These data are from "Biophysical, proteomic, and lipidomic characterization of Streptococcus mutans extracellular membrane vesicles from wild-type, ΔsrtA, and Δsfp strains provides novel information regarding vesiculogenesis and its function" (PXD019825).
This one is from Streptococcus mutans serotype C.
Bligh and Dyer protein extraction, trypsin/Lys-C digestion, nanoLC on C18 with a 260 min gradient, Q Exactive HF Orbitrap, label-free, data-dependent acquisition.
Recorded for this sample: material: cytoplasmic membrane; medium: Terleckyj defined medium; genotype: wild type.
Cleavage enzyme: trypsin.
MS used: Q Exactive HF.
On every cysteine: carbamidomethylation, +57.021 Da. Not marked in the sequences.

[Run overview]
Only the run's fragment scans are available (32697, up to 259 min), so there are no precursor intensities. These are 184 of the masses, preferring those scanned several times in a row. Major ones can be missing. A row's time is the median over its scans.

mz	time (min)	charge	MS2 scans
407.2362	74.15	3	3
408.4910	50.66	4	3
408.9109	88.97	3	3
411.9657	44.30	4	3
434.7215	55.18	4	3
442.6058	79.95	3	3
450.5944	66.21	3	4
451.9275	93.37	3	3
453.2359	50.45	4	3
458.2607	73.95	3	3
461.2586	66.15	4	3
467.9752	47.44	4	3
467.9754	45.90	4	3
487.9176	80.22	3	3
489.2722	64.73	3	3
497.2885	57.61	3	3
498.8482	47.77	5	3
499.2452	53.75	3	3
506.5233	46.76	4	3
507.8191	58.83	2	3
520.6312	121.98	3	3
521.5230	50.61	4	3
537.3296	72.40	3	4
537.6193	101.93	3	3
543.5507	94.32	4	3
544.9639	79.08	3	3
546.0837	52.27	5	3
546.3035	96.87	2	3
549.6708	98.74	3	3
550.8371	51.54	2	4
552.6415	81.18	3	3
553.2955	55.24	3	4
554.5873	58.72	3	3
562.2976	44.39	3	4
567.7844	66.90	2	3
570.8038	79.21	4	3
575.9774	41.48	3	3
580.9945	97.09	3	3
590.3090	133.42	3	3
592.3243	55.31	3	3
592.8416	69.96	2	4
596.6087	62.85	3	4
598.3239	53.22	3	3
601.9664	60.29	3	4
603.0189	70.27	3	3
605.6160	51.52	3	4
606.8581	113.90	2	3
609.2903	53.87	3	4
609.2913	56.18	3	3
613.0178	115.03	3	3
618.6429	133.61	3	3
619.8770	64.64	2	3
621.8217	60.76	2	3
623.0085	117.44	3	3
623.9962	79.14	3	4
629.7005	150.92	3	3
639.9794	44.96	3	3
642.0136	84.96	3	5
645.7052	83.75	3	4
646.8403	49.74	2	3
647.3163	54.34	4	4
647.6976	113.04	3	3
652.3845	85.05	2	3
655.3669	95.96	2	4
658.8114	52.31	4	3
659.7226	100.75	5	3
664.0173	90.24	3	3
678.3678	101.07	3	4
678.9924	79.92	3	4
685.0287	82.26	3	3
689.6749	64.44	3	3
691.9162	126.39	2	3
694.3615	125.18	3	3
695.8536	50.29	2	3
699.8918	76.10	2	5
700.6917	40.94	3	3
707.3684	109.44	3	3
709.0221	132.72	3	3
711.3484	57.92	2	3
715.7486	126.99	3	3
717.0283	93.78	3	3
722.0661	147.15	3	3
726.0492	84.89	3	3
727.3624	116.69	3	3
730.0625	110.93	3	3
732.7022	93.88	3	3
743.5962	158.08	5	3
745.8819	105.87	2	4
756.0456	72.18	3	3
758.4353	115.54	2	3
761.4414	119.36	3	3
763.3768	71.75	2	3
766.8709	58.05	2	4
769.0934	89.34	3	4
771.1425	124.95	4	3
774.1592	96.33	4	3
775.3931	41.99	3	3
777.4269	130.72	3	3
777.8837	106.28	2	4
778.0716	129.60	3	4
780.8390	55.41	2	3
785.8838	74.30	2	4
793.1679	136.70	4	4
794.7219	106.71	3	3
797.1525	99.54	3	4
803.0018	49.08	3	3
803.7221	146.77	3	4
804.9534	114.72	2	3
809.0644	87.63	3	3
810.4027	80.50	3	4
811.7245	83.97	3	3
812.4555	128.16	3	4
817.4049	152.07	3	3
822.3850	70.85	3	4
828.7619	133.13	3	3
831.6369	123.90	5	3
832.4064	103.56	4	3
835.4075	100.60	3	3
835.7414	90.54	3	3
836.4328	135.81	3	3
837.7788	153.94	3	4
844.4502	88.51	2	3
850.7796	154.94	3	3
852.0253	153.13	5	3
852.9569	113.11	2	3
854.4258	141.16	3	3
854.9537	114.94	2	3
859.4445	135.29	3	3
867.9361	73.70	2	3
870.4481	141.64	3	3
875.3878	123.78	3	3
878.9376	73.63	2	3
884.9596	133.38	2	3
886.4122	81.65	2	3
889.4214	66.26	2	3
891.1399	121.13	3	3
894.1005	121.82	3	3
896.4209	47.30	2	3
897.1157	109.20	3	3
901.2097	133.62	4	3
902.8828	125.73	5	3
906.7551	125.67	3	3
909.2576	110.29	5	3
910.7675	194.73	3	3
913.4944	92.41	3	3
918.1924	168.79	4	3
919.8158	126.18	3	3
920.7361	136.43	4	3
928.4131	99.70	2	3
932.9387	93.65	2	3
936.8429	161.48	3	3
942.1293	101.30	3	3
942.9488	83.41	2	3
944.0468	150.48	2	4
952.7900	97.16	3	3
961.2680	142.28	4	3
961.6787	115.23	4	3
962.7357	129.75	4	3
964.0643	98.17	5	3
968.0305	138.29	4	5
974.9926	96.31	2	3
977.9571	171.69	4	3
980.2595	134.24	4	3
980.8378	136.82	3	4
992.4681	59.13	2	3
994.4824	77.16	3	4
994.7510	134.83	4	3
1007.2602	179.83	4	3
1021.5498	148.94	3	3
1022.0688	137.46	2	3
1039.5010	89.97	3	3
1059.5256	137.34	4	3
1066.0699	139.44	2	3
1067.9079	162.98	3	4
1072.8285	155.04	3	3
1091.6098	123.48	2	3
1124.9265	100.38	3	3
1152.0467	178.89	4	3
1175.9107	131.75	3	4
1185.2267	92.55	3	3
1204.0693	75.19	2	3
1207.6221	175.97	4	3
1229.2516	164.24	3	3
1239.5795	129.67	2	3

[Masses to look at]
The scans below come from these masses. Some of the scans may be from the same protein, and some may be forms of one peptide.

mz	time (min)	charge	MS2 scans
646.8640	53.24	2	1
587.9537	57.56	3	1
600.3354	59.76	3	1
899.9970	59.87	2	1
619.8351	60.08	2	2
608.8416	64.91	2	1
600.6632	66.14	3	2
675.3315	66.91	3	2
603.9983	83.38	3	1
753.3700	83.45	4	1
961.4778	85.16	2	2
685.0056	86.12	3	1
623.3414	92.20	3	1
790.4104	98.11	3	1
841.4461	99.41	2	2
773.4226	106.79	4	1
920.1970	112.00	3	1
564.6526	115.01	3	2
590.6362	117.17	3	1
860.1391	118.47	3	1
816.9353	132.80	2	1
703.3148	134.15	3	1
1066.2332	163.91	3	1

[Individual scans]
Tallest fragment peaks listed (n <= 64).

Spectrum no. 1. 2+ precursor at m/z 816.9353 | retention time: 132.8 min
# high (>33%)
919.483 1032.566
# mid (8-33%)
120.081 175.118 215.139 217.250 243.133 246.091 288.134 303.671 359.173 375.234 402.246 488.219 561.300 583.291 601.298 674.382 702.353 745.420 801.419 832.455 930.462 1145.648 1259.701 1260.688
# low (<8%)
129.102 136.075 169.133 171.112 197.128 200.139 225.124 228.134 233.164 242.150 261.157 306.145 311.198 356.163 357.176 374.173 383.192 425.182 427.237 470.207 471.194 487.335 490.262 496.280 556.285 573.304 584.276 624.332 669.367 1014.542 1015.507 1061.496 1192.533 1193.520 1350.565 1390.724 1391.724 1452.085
Leading candidate: ELMNLISSAIADSLR 99%
Source protein: DNA mismatch repair protein MutL (mutL, A0AAX1K1X2)
Assigned peaks: y9 919.483 | y10 1032.566 | a2 215.139 | y8 832.455 | y3 375.234 | b2 243.133 | y12 1259.701 | MN internal 246.091 | y11 1145.648 | b5-H2O 583.291 | y1 175.118 | LMN internal 359.173 | b5 601.298 | y7 745.420 | y5 561.300 | b4 488.219 | b7 801.419 | y6 674.382 | b3-H2O 356.163 | b4-H2O 470.207 | NL internal 228.134 | NL-CO internal 200.139 | b5-NH3 584.276 | y4 490.262 | a5 573.304 | y13 13C 1391.724 | b2-H2O 225.124 | y13 1390.724 | b3 374.173 | b4-NH3 471.194

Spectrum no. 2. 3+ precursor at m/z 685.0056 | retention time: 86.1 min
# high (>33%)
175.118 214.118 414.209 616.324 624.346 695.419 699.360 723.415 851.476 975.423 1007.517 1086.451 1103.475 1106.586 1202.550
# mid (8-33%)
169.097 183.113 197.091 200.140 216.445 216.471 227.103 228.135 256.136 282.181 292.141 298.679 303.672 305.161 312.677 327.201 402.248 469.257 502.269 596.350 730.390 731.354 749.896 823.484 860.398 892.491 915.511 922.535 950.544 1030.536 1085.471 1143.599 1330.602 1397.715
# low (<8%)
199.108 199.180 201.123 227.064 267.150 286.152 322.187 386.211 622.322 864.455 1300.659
Leading candidate: REQPLVQVQDEDFFFR 75%
Assigned peaks: b5 624.346 | b3 414.209 | b7 851.476 | b6 723.415 | y7 975.423 | y8 1103.475 | y4 616.324 | y8-NH3 1086.451 | y9 1202.550 | a6 695.419 | y1 175.118 | y6 860.398 | b5-H2O(2+) 303.672 | a5 596.350 | y3 469.257 | a7 823.484 | VQ internal 228.135 | y5 731.354 | b4(2+) 256.136 | y8-H2O 1085.471 | VQ-CO internal 200.140 | b8 950.544 | VQV internal 327.201 | y2-NH3 305.161 | y10 1330.602 | b5(2+) 312.677 | y2 322.187 | b2 286.152 | a3 386.211

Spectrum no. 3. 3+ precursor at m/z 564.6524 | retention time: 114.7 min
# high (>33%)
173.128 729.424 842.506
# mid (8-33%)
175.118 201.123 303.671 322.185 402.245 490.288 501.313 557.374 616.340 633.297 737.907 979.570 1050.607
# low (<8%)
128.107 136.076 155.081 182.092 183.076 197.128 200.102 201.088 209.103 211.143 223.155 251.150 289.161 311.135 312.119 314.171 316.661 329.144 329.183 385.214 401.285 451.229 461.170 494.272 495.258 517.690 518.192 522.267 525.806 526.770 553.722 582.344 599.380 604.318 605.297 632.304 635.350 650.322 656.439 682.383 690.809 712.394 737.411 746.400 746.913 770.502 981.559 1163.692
Leading candidate: SLQAELAHIIDVINR 99%
Source protein: DNA mismatch repair protein MutL (mutL, A0AAX1K1X2)
Assigned peaks: a2 173.128 | y6 729.424 | y7 842.506 | y8 979.570 | y5 616.340 | y4 501.313 | b2 201.123 | y8(2+) 490.288 | y13-NH3(2+) 737.907 | y9 1050.607 | y1 175.118 | y3 402.245 | LAH internal 322.185 | y12(2+) 682.383 | QAE internal 329.144 | HI-CO internal 223.155 | AH internal 209.103 | y13-H2O(2+) 737.411 | QA internal 200.102 | AEL internal 314.171 | AE internal 201.088 | AE-H2O internal 183.076 | y9(2+) 525.806 | HI internal 251.150 | QAE-H2O internal 311.135 | y10 1163.692 | ELAH internal 451.229 | y2 289.161 | b3 329.183 | y10(2+) 582.344 | y3-NH3 385.214 | y6-NH3 712.394

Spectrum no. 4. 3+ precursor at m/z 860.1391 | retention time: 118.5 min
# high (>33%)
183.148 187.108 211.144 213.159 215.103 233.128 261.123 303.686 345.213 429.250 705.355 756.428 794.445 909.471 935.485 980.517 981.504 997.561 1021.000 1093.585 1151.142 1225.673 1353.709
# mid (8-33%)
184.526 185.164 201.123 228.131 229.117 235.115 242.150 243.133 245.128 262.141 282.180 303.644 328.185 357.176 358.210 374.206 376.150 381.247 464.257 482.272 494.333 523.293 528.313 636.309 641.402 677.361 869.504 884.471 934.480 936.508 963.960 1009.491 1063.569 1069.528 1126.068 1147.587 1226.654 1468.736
Leading candidate: FPIAVIDIQIDPYLADVNVHPTK 98%
Source protein: DNA mismatch repair protein MutL (mutL, A0AAX1K1X2)
Assigned peaks: b7 756.428 | y12 1353.709 | y9 980.517 | DV-CO internal 187.108 | PI-CO internal 183.148 | DV internal 215.103 | PI internal 211.144 | y3 345.213 | y4-NH3(2+) 233.128 | y10 1093.585 | b9 997.561 | PY internal 261.123 | y8 909.471 | b11 1225.673 | y7 794.445 | VI internal 213.159 | b4 429.250 | b6 641.402 | y4 482.272 | b8 869.504 | b5 528.313 | DIQ internal 357.176 | b2 245.128 | PIAV internal 381.247 | y4-H2O 464.257 | PIAVI internal 494.333 | PIA internal 282.180 | VI-CO internal 185.164 | ID-CO internal 201.123 | y12(2+) 677.361 | ID internal 229.117 | y13 1468.736 | y3-NH3 328.185 | IQ internal 242.150 | b3 358.210 | DPY internal 376.150 | PYL internal 374.206

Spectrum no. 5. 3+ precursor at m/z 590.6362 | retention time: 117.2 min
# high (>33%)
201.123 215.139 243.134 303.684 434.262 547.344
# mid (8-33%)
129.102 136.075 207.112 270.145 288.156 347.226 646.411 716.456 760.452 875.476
Leading candidate: LELSSMSFDNVLSSLK 90%
Source protein: Amino acid transporter, amino acid-binding protein (SMU_817, Q8DUS9)
Assigned peaks: y5 547.344 | b2 243.134 | a2 215.139 | y4 434.262 | LS internal 201.123 | y8 875.476 | LSS-H2O internal 270.145 | y7 760.452 | y1-H2O 129.102 | y6 646.411 | LSS internal 288.156 | y3 347.226

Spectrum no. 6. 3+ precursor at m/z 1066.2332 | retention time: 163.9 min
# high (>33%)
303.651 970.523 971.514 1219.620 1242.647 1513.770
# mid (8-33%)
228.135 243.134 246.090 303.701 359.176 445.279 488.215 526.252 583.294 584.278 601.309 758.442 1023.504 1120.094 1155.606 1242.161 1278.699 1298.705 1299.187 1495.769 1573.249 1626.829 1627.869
Compared with scan 1, the neutral mass is about 1563.82 Da heavier. Recurring here: that scan's b2, b4 and b5.
Leading candidate: ELMNLISSAIADSLREQELIPDALENLAK 90%
Source protein: DNA mismatch repair protein MutL (mutL, A0AAX1K1X2)
Assigned peaks: y9 970.523 | b5-H2O 583.294 | b2 243.134 | b5 601.309 | y23(2+) 1242.161 | LMN internal 359.176 | y7 758.442 | y24(2+) 1298.705 | b5-NH3 584.278 | y4 445.279 | b4 488.215 | PDALE internal 526.252

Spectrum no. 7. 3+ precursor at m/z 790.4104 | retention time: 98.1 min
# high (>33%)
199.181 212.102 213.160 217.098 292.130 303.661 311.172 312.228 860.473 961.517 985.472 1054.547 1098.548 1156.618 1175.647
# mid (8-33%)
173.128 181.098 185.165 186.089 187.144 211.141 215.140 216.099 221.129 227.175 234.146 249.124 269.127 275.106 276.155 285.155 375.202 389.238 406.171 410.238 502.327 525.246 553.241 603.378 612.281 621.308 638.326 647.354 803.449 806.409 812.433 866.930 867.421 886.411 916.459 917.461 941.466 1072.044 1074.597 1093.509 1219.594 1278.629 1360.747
Leading candidate: YQNFLSQQGQTLTGAETLLEK 90%
Source protein: YjjG family noncanonical pyrimidine nucleotidase (IGS65_002100, A0AAX1K3D2)
Assigned peaks: y9 961.517 | y8 860.473 | b2 292.130 | y11 1175.647 | NFL internal 375.202 | y3 389.238 | y5 603.378 | b4 553.241 | y10 1074.597 | y13 1360.747 | a4 525.246 | y7 803.449 | y2 276.155 | b2-NH3 275.106 | y4 502.327 | b3 406.171

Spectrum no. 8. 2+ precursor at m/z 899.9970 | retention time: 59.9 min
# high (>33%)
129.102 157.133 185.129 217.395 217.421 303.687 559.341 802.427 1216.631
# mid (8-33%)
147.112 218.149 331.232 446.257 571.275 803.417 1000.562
Leading candidate: ALVNGKDTVVGADIDLAK 99%
Source protein: Amino acid transporter, amino acid-binding protein (SMU_817, Q8DUS9)
Assigned peaks: y8 802.427 | b2 185.129 | y1-H2O 129.102 | y12 1216.631 | a2 157.133 | y5 559.341 | y3 331.232 | y2 218.149 | y4 446.257 | y10 1000.562 | y1 147.112

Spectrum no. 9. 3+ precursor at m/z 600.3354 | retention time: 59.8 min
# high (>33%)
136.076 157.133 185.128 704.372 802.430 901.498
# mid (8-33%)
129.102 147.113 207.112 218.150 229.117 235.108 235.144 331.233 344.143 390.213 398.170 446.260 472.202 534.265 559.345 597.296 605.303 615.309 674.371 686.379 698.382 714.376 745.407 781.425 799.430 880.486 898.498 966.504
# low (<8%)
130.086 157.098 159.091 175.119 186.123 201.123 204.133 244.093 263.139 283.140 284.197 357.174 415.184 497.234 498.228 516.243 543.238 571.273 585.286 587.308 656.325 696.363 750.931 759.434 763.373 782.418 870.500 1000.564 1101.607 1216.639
The same neutral mass as scan 8, in a different charge state and at about the same time. The peaks in common include that scan's y1, y2, y3, y4, y5, y8, y10 and y12.
Leading candidate: ALVNGKDTVVGADIDLAK 99%
Source protein: Amino acid transporter, amino acid-binding protein (SMU_817, Q8DUS9)
Assigned peaks: y8 802.430 | a2 157.133 | y9 901.498 | b2 185.128 | y1-H2O 129.102 | b8 799.430 | y6 674.371 | b9 898.498 | y5 559.345 | y7 745.407 | y3 331.233 | y4 446.260 | b8-H2O 781.425 | y1 147.113 | b9-H2O 880.486 | y2 218.150 | DI internal 229.117 | b7 698.382 | DID internal 344.143 | ADID internal 415.184 | y10 1000.564 | y2-NH3 201.123 | y12 1216.639 | y1-NH3 130.086 | GAD internal 244.093 | VG internal 157.098 | y11 1101.607 | a9 870.500 | GK internal 186.123 | GADI internal 357.174 | b3 284.197

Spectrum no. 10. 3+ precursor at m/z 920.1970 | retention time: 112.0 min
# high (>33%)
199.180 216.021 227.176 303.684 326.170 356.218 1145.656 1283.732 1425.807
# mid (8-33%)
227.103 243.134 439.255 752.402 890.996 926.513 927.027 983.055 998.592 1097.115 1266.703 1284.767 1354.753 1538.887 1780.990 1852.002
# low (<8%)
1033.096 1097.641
Leading candidate: IIELPEVLANQIAAGEVIERPASVVK 90%
Source protein: DNA mismatch repair protein MutL (mutL, A0AAX1K1X2)
Assigned peaks: b3 356.218 | a2 199.180 | y22(2+) 1145.656 | b2 227.176 | y14 1425.807 | PEV internal 326.170 | y12 1283.732 | PE internal 227.103 | y13 1354.753 | IE internal 243.134 | y15 1538.887 | y18(2+) 926.513 | y19(2+) 983.055 | LPEV internal 439.255 | y18 1852.002 | y17 1780.990 | y21(2+) 1097.115 | y17(2+) 890.996 | y24(2+) 1266.703 | y9 998.592

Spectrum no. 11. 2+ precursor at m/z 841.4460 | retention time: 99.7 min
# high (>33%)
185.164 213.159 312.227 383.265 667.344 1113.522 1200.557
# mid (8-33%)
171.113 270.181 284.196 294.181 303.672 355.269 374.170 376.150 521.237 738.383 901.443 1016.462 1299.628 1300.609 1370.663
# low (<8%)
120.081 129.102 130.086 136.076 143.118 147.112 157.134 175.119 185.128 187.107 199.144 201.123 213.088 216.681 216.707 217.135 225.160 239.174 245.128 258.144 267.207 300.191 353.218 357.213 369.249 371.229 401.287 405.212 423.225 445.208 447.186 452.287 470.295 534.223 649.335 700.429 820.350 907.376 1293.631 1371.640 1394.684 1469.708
Leading candidate: LVVAVSPDYAPFEFK 99%
Source protein: Amino acid transporter, amino acid-binding protein (SMU_817, Q8DUS9)
Assigned peaks: y5 667.344 | b2 213.159 | y9 1113.522 | a2 185.164 | y10 1200.557 | b3 312.227 | b4 383.265 | VVA internal 270.181 | PFE internal 374.170 | VA internal 171.113 | y7 901.443 | y6 738.383 | y11 1299.628 | y12 1370.663 | y2 294.181 | a4 355.269 | PFEF internal 521.237 | y8 1016.462 | PDY internal 376.150 | immonium F 120.081 | PDYA internal 447.186 | immonium Y 136.076 | PF internal 245.128 | VA-CO internal 143.118 | PD internal 213.088 | VS internal 187.107 | AVS internal 258.144 | VAVS internal 357.213 | y5-H2O 649.335 | y3-H2O 405.212 | y3 423.225 | VVAV internal 369.249 | y1-H2O 129.102 | VV internal 199.144 | y1-NH3 130.086 | PF-CO internal 217.135 | y1 147.112 | APFE internal 445.208

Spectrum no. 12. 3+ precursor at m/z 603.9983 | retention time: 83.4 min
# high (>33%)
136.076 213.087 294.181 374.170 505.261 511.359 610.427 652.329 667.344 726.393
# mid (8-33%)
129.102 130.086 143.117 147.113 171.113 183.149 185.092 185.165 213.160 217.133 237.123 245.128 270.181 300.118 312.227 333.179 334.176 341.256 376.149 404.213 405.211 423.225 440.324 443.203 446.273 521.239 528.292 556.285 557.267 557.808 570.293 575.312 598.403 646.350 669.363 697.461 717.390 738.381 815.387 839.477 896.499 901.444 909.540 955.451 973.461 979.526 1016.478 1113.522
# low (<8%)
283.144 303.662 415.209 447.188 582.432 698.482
Relative to scan 11, this peptide measures about 128.10 Da heavier. Recurring here: that scan's y1, y2, y3, y5, y6, y7, y8 and y9. Moved by the same mass: that scan's b2 to 341.256 (b3 here), b3 to 440.324 (b4 here), b4 to 511.359 (b5 here).
Leading candidate: KLVVAVSPDYAPFEFK 99%
Source protein: Amino acid transporter, amino acid-binding protein (SMU_817, Q8DUS9)
Assigned peaks: y5 667.344 | immonium Y 136.076 | PD internal 213.087 | PFE internal 374.170 | y2 294.181 | b6 610.427 | b5 511.359 | b9 909.540 | y1-H2O 129.102 | y8 1016.478 | y6 738.381 | LV internal 213.160 | b7 697.461 | y7 901.444 | PF internal 245.128 | y1 147.113 | PF-CO internal 217.133 | LV-CO internal 185.165 | y4 570.293 | y5(2+) 334.176 | y3-H2O 405.211 | SP internal 185.092 | PDY internal 376.149 | LVV internal 312.227 | y9 1113.522 | b10-NH3(2+) 528.292 | b4 440.324 | PFEF internal 521.239 | VVA internal 270.181 | SPD internal 300.118 | VA internal 171.113 | y1-NH3 130.086 | b9-H2O(2+) 446.273 | y3 423.225 | b3 341.256 | y9(2+) 557.267 | VA-CO internal 143.117 | a6 582.432 | PDYA internal 447.188
Looks chimeric with: AAYHLLGLGTYFTAGEK, 3+, precursor 604.65. Ions: y3 333.179 | y4 404.213 | b4 443.203 | y5 505.261 | b5 556.285 | y6 652.329 | b7 726.393 | y7 815.387 | b8 839.477 | b9 896.499 | y9 973.461

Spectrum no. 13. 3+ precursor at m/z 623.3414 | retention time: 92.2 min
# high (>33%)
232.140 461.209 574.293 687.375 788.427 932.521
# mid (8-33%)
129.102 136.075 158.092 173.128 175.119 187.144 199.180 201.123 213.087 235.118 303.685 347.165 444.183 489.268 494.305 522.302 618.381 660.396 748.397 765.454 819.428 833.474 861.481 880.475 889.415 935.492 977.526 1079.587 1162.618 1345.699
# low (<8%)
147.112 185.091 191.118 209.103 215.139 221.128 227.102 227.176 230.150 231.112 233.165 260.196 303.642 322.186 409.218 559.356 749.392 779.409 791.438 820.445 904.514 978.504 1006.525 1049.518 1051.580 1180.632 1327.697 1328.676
Leading candidate: LSLAHPEIAFTLINDGR selected as M+1 99%
Source protein: DNA mismatch repair protein MutL (mutL, A0AAX1K1X2)
Assigned peaks: y5 574.293 | y2 232.140 | y4 461.209 | y6 687.375 | b9 932.521 | y7 788.427 | b5 522.302 | b8 861.481 | b7 748.397 | b11-H2O 1162.618 | TL-CO internal 187.144 | a5 494.305 | b10 1079.587 | y12 1345.699 | y8 935.492 | a2 173.128 | LI-CO internal 199.180 | y3 347.165 | y4-NH3 444.183 | b2 201.123 | HP internal 235.118 | y1 175.119 | y1-NH3 158.092 | LAH internal 322.186 | SLAH internal 409.218 | TL internal 215.139 | PE internal 227.102 | LI internal 227.176 | b11 1180.632 | y12-H2O 1327.697 | y12-NH3 1328.676 | y9 1006.525 | AH internal 209.103

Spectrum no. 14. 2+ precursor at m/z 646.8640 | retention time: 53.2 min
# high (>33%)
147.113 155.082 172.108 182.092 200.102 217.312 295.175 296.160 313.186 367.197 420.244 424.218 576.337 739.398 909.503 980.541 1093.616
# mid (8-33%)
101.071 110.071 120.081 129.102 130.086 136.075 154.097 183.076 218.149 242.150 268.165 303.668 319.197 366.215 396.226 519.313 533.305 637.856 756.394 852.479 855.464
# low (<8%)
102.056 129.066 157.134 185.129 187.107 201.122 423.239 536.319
Leading candidate: QALAGIYGVTTAK 99%
Source protein: DNA mismatch repair protein MutL (mutL, A0AAX1K1X2)
Assigned peaks: y9 909.503 | y7 739.398 | y10 980.541 | b3-NH3 296.160 | y4 420.244 | b2 200.102 | b2-H2O 182.092 | b5-NH3 424.218 | b3 313.186 | a2 172.108 | y6 576.337 | y1 147.113 | b4-NH3 367.197 | b3-H2O 295.175 | y11 1093.616 | y1-H2O 129.102 | immonium Y 136.075 | y8 852.479 | y3 319.197 | y2 218.149 | a1 101.071 | b9-H2O 855.464 | LAG internal 242.150 | y1-NH3 130.086 | precursor-H2O(2+) 637.856 | b8-H2O 756.394 | y5 519.313 | b4-H2O 366.215 | b2-NH3 183.076 | AL internal 185.129 | b5-H2O 423.239 | AG internal 129.066 | b6-H2O 536.319 | AL-CO internal 157.134 | y2-NH3 201.122

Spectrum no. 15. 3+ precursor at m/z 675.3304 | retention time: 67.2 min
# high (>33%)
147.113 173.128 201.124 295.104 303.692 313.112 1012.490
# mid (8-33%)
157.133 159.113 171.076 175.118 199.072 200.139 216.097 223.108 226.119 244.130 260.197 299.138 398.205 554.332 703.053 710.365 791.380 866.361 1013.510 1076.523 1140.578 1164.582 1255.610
Leading candidate: QSNLYYDKTQNDFFLK 90%
Source protein: DNA mismatch repair protein MutL (mutL, A0AAX1K1X2)
Assigned peaks: b3-NH3 313.112 | b8 1012.490 | y1 147.113 | y4 554.332 | y12(2+) 791.380 | y10 1255.610 | b2-NH3 199.072 | y2 260.197 | b7-H2O 866.361 | DK internal 244.130 | b2 216.097

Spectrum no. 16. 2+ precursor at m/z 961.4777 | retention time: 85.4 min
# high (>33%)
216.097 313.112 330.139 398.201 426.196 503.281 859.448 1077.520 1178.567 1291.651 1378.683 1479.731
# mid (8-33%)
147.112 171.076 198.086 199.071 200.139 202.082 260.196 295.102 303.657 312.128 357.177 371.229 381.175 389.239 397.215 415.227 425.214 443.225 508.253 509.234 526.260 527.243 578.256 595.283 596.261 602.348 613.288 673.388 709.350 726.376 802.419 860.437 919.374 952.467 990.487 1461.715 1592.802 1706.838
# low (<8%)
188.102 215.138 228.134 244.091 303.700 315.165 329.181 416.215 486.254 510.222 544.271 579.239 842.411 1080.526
Leading candidate: QSNITSLTSMGEAVNELK 99%
Source protein: Amino acid transporter, amino acid-binding protein (SMU_817, Q8DUS9)
Assigned peaks: y11 1178.567 | y14 1479.731 | y13 1378.683 | y10 1077.520 | y8 859.448 | b2 216.097 | y4 503.281 | b3 330.139 | b3-NH3 313.112 | b4-NH3 426.196 | y12 1291.651 | y9 990.487 | b5-NH3 527.243 | y6 673.388 | b3-H2O 312.128 | y5 602.348 | b4-H2O 425.214 | b2-NH3 199.071 | b4 443.225 | y2 260.196 | b2-H2O 198.086 | precursor-H2O(2+) 952.467 | y15 1592.802 | a4 415.227 | NI-CO internal 200.139 | NEL internal 357.177 | SN internal 202.082 | b6-H2O 613.288 | y7 802.419 | y14-H2O 1461.715 | b5-H2O 526.260 | b7-H2O 726.376 | y3 389.239 | y3-H2O 371.229 | y1 147.112 | a2 188.102 | b5 544.271 | y4-NH3 486.254 | NE internal 244.091 | NIT internal 329.181 | SNIT internal 416.215 | NI internal 228.134 | IT internal 215.138 | SNI internal 315.165

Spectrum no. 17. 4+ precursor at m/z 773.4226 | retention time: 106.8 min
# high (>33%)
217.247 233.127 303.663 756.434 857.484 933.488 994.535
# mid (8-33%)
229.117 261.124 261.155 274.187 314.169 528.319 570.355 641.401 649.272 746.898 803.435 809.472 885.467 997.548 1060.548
Against scan 4, the neutral mass is about 512.27 Da heavier. Recurring here: scan 4's b5, b6 and b7. Moved by the same mass, divided by the ion's charge: that scan's y3 to 857.484 (y7 here), y4 to 994.535 (y8 here), y12(2+) to 933.488 (y16(2+) here).
Leading candidate: FPIAVIDIQIDPYLADVNVHPTKQEVR 90%
Source protein: DNA mismatch repair protein MutL (mutL, A0AAX1K1X2)
Assigned peaks: y7 857.484 | b7 756.434 | y16(2+) 933.488 | y8 994.535 | PY-CO internal 233.127 | y13(2+) 746.898 | b5 528.319 | y14(2+) 803.435 | PY internal 261.124 | b6 641.401 | y2 274.187 | ID internal 229.117

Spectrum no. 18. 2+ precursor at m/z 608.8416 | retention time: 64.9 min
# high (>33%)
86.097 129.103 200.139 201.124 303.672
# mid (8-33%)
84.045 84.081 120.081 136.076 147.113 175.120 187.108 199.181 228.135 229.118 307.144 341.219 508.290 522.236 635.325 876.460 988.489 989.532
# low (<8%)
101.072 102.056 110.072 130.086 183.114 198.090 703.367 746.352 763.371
Leading candidate: NLLIQLSQCK 99%
Source protein: DNA mismatch repair protein MutL (mutL, A0AAX1K1X2)
Assigned peaks: immonium L/I 86.097 | LS internal 201.124 | a2 200.139 | y1-H2O 129.103 | immonium K-NH3 84.081 | b2 228.135 | y7 876.460 | b3 341.219 | y2 307.144 | y1 147.113 | immonium Q-NH3 84.045 | y8 989.532 | y4 522.236 | y5 635.325 | y6 763.371 | LS-H2O internal 183.114 | immonium Q 101.072 | y6-NH3 746.352 | y1-NH3 130.086

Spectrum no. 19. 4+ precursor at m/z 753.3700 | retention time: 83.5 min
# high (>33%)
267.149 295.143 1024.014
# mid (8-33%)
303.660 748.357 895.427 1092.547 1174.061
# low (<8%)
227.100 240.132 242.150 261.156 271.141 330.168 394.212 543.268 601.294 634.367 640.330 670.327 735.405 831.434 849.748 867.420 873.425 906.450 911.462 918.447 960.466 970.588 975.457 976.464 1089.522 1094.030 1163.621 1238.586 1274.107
Leading candidate: no confident match

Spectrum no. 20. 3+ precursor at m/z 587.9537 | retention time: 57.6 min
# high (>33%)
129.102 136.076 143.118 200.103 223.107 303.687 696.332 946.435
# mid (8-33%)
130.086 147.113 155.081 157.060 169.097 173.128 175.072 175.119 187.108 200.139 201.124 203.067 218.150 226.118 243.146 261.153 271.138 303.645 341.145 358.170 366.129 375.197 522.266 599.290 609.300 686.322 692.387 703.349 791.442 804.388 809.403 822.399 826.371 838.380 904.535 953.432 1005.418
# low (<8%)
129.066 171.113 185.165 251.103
Leading candidate: SDLNKYTMISSFNNK 99%
Source protein: Amino acid transporter, amino acid-binding protein (SMU_817, Q8DUS9)
Assigned peaks: y6 696.332 | immonium Y 136.076 | y1-H2O 129.102 | y5 609.300 | y7 809.403 | y2-H2O 243.146 | b8 953.432 | y3 375.197 | y2 261.153 | b2 203.067 | b7 822.399 | a2 175.072 | y4 522.266 | y3-NH3 358.170 | b7-H2O 804.388 | y1-NH3 130.086 | b5-NH3(2+) 271.138 | y1 147.113 | b6-H2O 703.349
Looks chimeric with: SYDVLPPAMAKDDPYSAHTDR, 4+, precursor 588.03. Ions: y1 175.119 | b2 251.103 | b3 366.129 | y5 599.290 | y6 686.322 | y8 946.435

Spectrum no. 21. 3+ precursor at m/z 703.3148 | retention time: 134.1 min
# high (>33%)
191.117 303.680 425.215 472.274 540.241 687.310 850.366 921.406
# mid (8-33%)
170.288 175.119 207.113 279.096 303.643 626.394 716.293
Leading candidate: AFYDYIADDIAYFDYSR 90%
Source protein: YjjG family noncanonical pyrimidine nucleotidase (IGS65_002100, A0AAX1K3D2)
Assigned peaks: y5 687.310 | y7 921.406 | y3 425.215 | y6 850.366 | y4 540.241 | a2 191.117 | y1 175.119 | YD internal 279.096

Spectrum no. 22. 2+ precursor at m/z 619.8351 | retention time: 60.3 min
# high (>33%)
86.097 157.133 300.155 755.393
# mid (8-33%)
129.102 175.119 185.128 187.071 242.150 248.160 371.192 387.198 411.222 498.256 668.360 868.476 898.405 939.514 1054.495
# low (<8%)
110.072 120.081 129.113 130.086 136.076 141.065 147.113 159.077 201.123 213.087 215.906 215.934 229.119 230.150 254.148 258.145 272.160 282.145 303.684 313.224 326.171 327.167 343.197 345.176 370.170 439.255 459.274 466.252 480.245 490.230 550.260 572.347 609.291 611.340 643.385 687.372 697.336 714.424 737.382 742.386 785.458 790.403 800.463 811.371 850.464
Leading candidate: ADIAISGLSYTK 99%
Source protein: Amino acid transporter, amino acid-binding protein (SMU_817, Q8DUS9)
Assigned peaks: immonium L/I 86.097 | y7 755.393 | b3 300.155 | y8 868.476 | y9 939.514 | b4 371.192 | y6 668.360 | y1-H2O 129.102 | y2 248.160 | y4 498.256 | y3 411.222 | b2 187.071 | a3 272.160 | y6-NH3(2+) 326.171 | IS internal 201.123 | immonium Y 136.076 | y1 147.113 | a2 159.077 | ISG internal 258.145 | y4-H2O 480.245 | y5 611.340 | a4 343.197 | SGLS internal 345.176 | DI internal 229.119 | y1-NH3 130.086 | y7-H2O 737.382 | y8-H2O 850.464 | y2-H2O 230.150 | b3-H2O 282.145
Looks chimeric with: AIGVSNFYPDR, 2+, precursor 619.81. Ions: y1 175.119 | b2 185.128 | b3 242.150 | y3 387.198 | y4 550.260 | y6 811.371 | y7 898.405 | y9 1054.495

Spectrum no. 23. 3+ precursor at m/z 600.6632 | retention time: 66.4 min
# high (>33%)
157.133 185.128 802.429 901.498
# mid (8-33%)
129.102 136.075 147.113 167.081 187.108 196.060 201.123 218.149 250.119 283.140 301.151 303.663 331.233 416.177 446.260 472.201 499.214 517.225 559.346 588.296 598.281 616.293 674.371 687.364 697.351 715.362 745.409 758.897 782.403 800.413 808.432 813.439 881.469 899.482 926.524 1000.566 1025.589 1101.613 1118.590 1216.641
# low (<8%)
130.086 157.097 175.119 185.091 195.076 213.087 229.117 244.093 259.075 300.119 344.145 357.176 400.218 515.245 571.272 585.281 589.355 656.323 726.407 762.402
Against scan 9, this peptide measures about 0.98 Da heavier. Recurring here: that scan's y5, y6, y7, y8, y9, y10, y11 and y12. Moved by the same mass: that scan's b8 to 800.413, b9 to 899.482.
Leading candidate: ALVN[Deamidated]GKDTVVGADIDLAK 95%
Source protein: Amino acid transporter, amino acid-binding protein (SMU_817, Q8DUS9)
Assigned peaks: y8 802.429 | a2 157.133 | b2 185.128 | y9 901.498 | y1-H2O 129.102 | y6 674.371 | b8 800.413 | y3 331.233 | b9 899.482 | y5 559.346 | y4 446.260 | y2 218.149 | y7 745.409 | y12 1216.641 | N[Deamidated]GKD internal 416.177 | y1 147.113 | b8-H2O 782.403 | y11 1101.613 | y10 1000.566 | b9-H2O 881.469 | y15(2+) 758.897 | y16(2+) 808.432 | y2-NH3 201.123 | N[Deamidated]GK internal 301.151 | VN[Deamidated]GK internal 400.218 | DI internal 229.117 | VG internal 157.097 | DID internal 344.145 | GAD internal 244.093 | y1-NH3 130.086 | GADI internal 357.176

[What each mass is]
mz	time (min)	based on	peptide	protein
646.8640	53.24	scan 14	QALAGIYGVTTAK	mutL
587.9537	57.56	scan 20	SDLNKYTMISSFNNK	Amino acid transporter, amino acid-binding protein (Q8DUS9)
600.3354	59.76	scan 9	ALVNGKDTVVGADIDLAK	Amino acid transporter, amino acid-binding protein (Q8DUS9)
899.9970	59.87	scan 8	ALVNGKDTVVGADIDLAK	Amino acid transporter, amino acid-binding protein (Q8DUS9)
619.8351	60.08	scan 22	ADIAISGLSYTK	Amino acid transporter, amino acid-binding protein (Q8DUS9)
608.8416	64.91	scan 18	NLLIQLSQCK	mutL
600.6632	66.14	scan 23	ALVN[Deamidated]GKDTVVGADIDLAK	Amino acid transporter, amino acid-binding protein (Q8DUS9)
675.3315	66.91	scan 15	QSNLYYDKTQNDFFLK	mutL
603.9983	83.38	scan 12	KLVVAVSPDYAPFEFK	Amino acid transporter, amino acid-binding protein (Q8DUS9)
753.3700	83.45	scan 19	unknown	-
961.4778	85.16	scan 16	QSNITSLTSMGEAVNELK	Amino acid transporter, amino acid-binding protein (Q8DUS9)
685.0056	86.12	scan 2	REQPLVQVQDEDFFFR (uncertain)	-
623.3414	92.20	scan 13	LSLAHPEIAFTLINDGR selected as M+1	mutL
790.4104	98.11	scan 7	YQNFLSQQGQTLTGAETLLEK	YjjG family noncanonical pyrimidine nucleotidase (A0AAX1K3D2)
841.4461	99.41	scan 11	LVVAVSPDYAPFEFK	Amino acid transporter, amino acid-binding protein (Q8DUS9)
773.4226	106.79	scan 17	FPIAVIDIQIDPYLADVNVHPTKQEVR	mutL
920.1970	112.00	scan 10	IIELPEVLANQIAAGEVIERPASVVK	mutL
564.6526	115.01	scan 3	SLQAELAHIIDVINR	mutL
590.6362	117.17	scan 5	LELSSMSFDNVLSSLK	Amino acid transporter, amino acid-binding protein (Q8DUS9)
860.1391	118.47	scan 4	FPIAVIDIQIDPYLADVNVHPTK	mutL
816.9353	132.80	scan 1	ELMNLISSAIADSLR	mutL
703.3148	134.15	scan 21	AFYDYIADDIAYFDYSR	YjjG family noncanonical pyrimidine nucleotidase (A0AAX1K3D2)
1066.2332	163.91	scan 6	ELMNLISSAIADSLREQELIPDALENLAK	mutL

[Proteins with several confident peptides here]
- Scans 1, 3, 4, 6, 10, 13, 14, 15, 17 and 18: 10 peptides of DNA mismatch repair protein MutL (mutL, A0AAX1K1X2). These scans cover residues 4-29, 163-194, 207-219, 281-307, 313-341, 359-374 and 602-611 of its 651 residues.
- Scans 5, 8, 9, 11, 12, 16, 20, 22 and 23: 7 peptides of Amino acid transporter, amino acid-binding protein (SMU_817, Q8DUS9). These scans cover residues 39-72, 82-97, 101-112, 136-150 and 171-188 of its 271 residues.
- Scans 7 and 21: 2 peptides of YjjG family noncanonical pyrimidine nucleotidase (IGS65_002100, A0AAX1K3D2). These scans cover residues 90-110 and 159-175 of its 231 residues.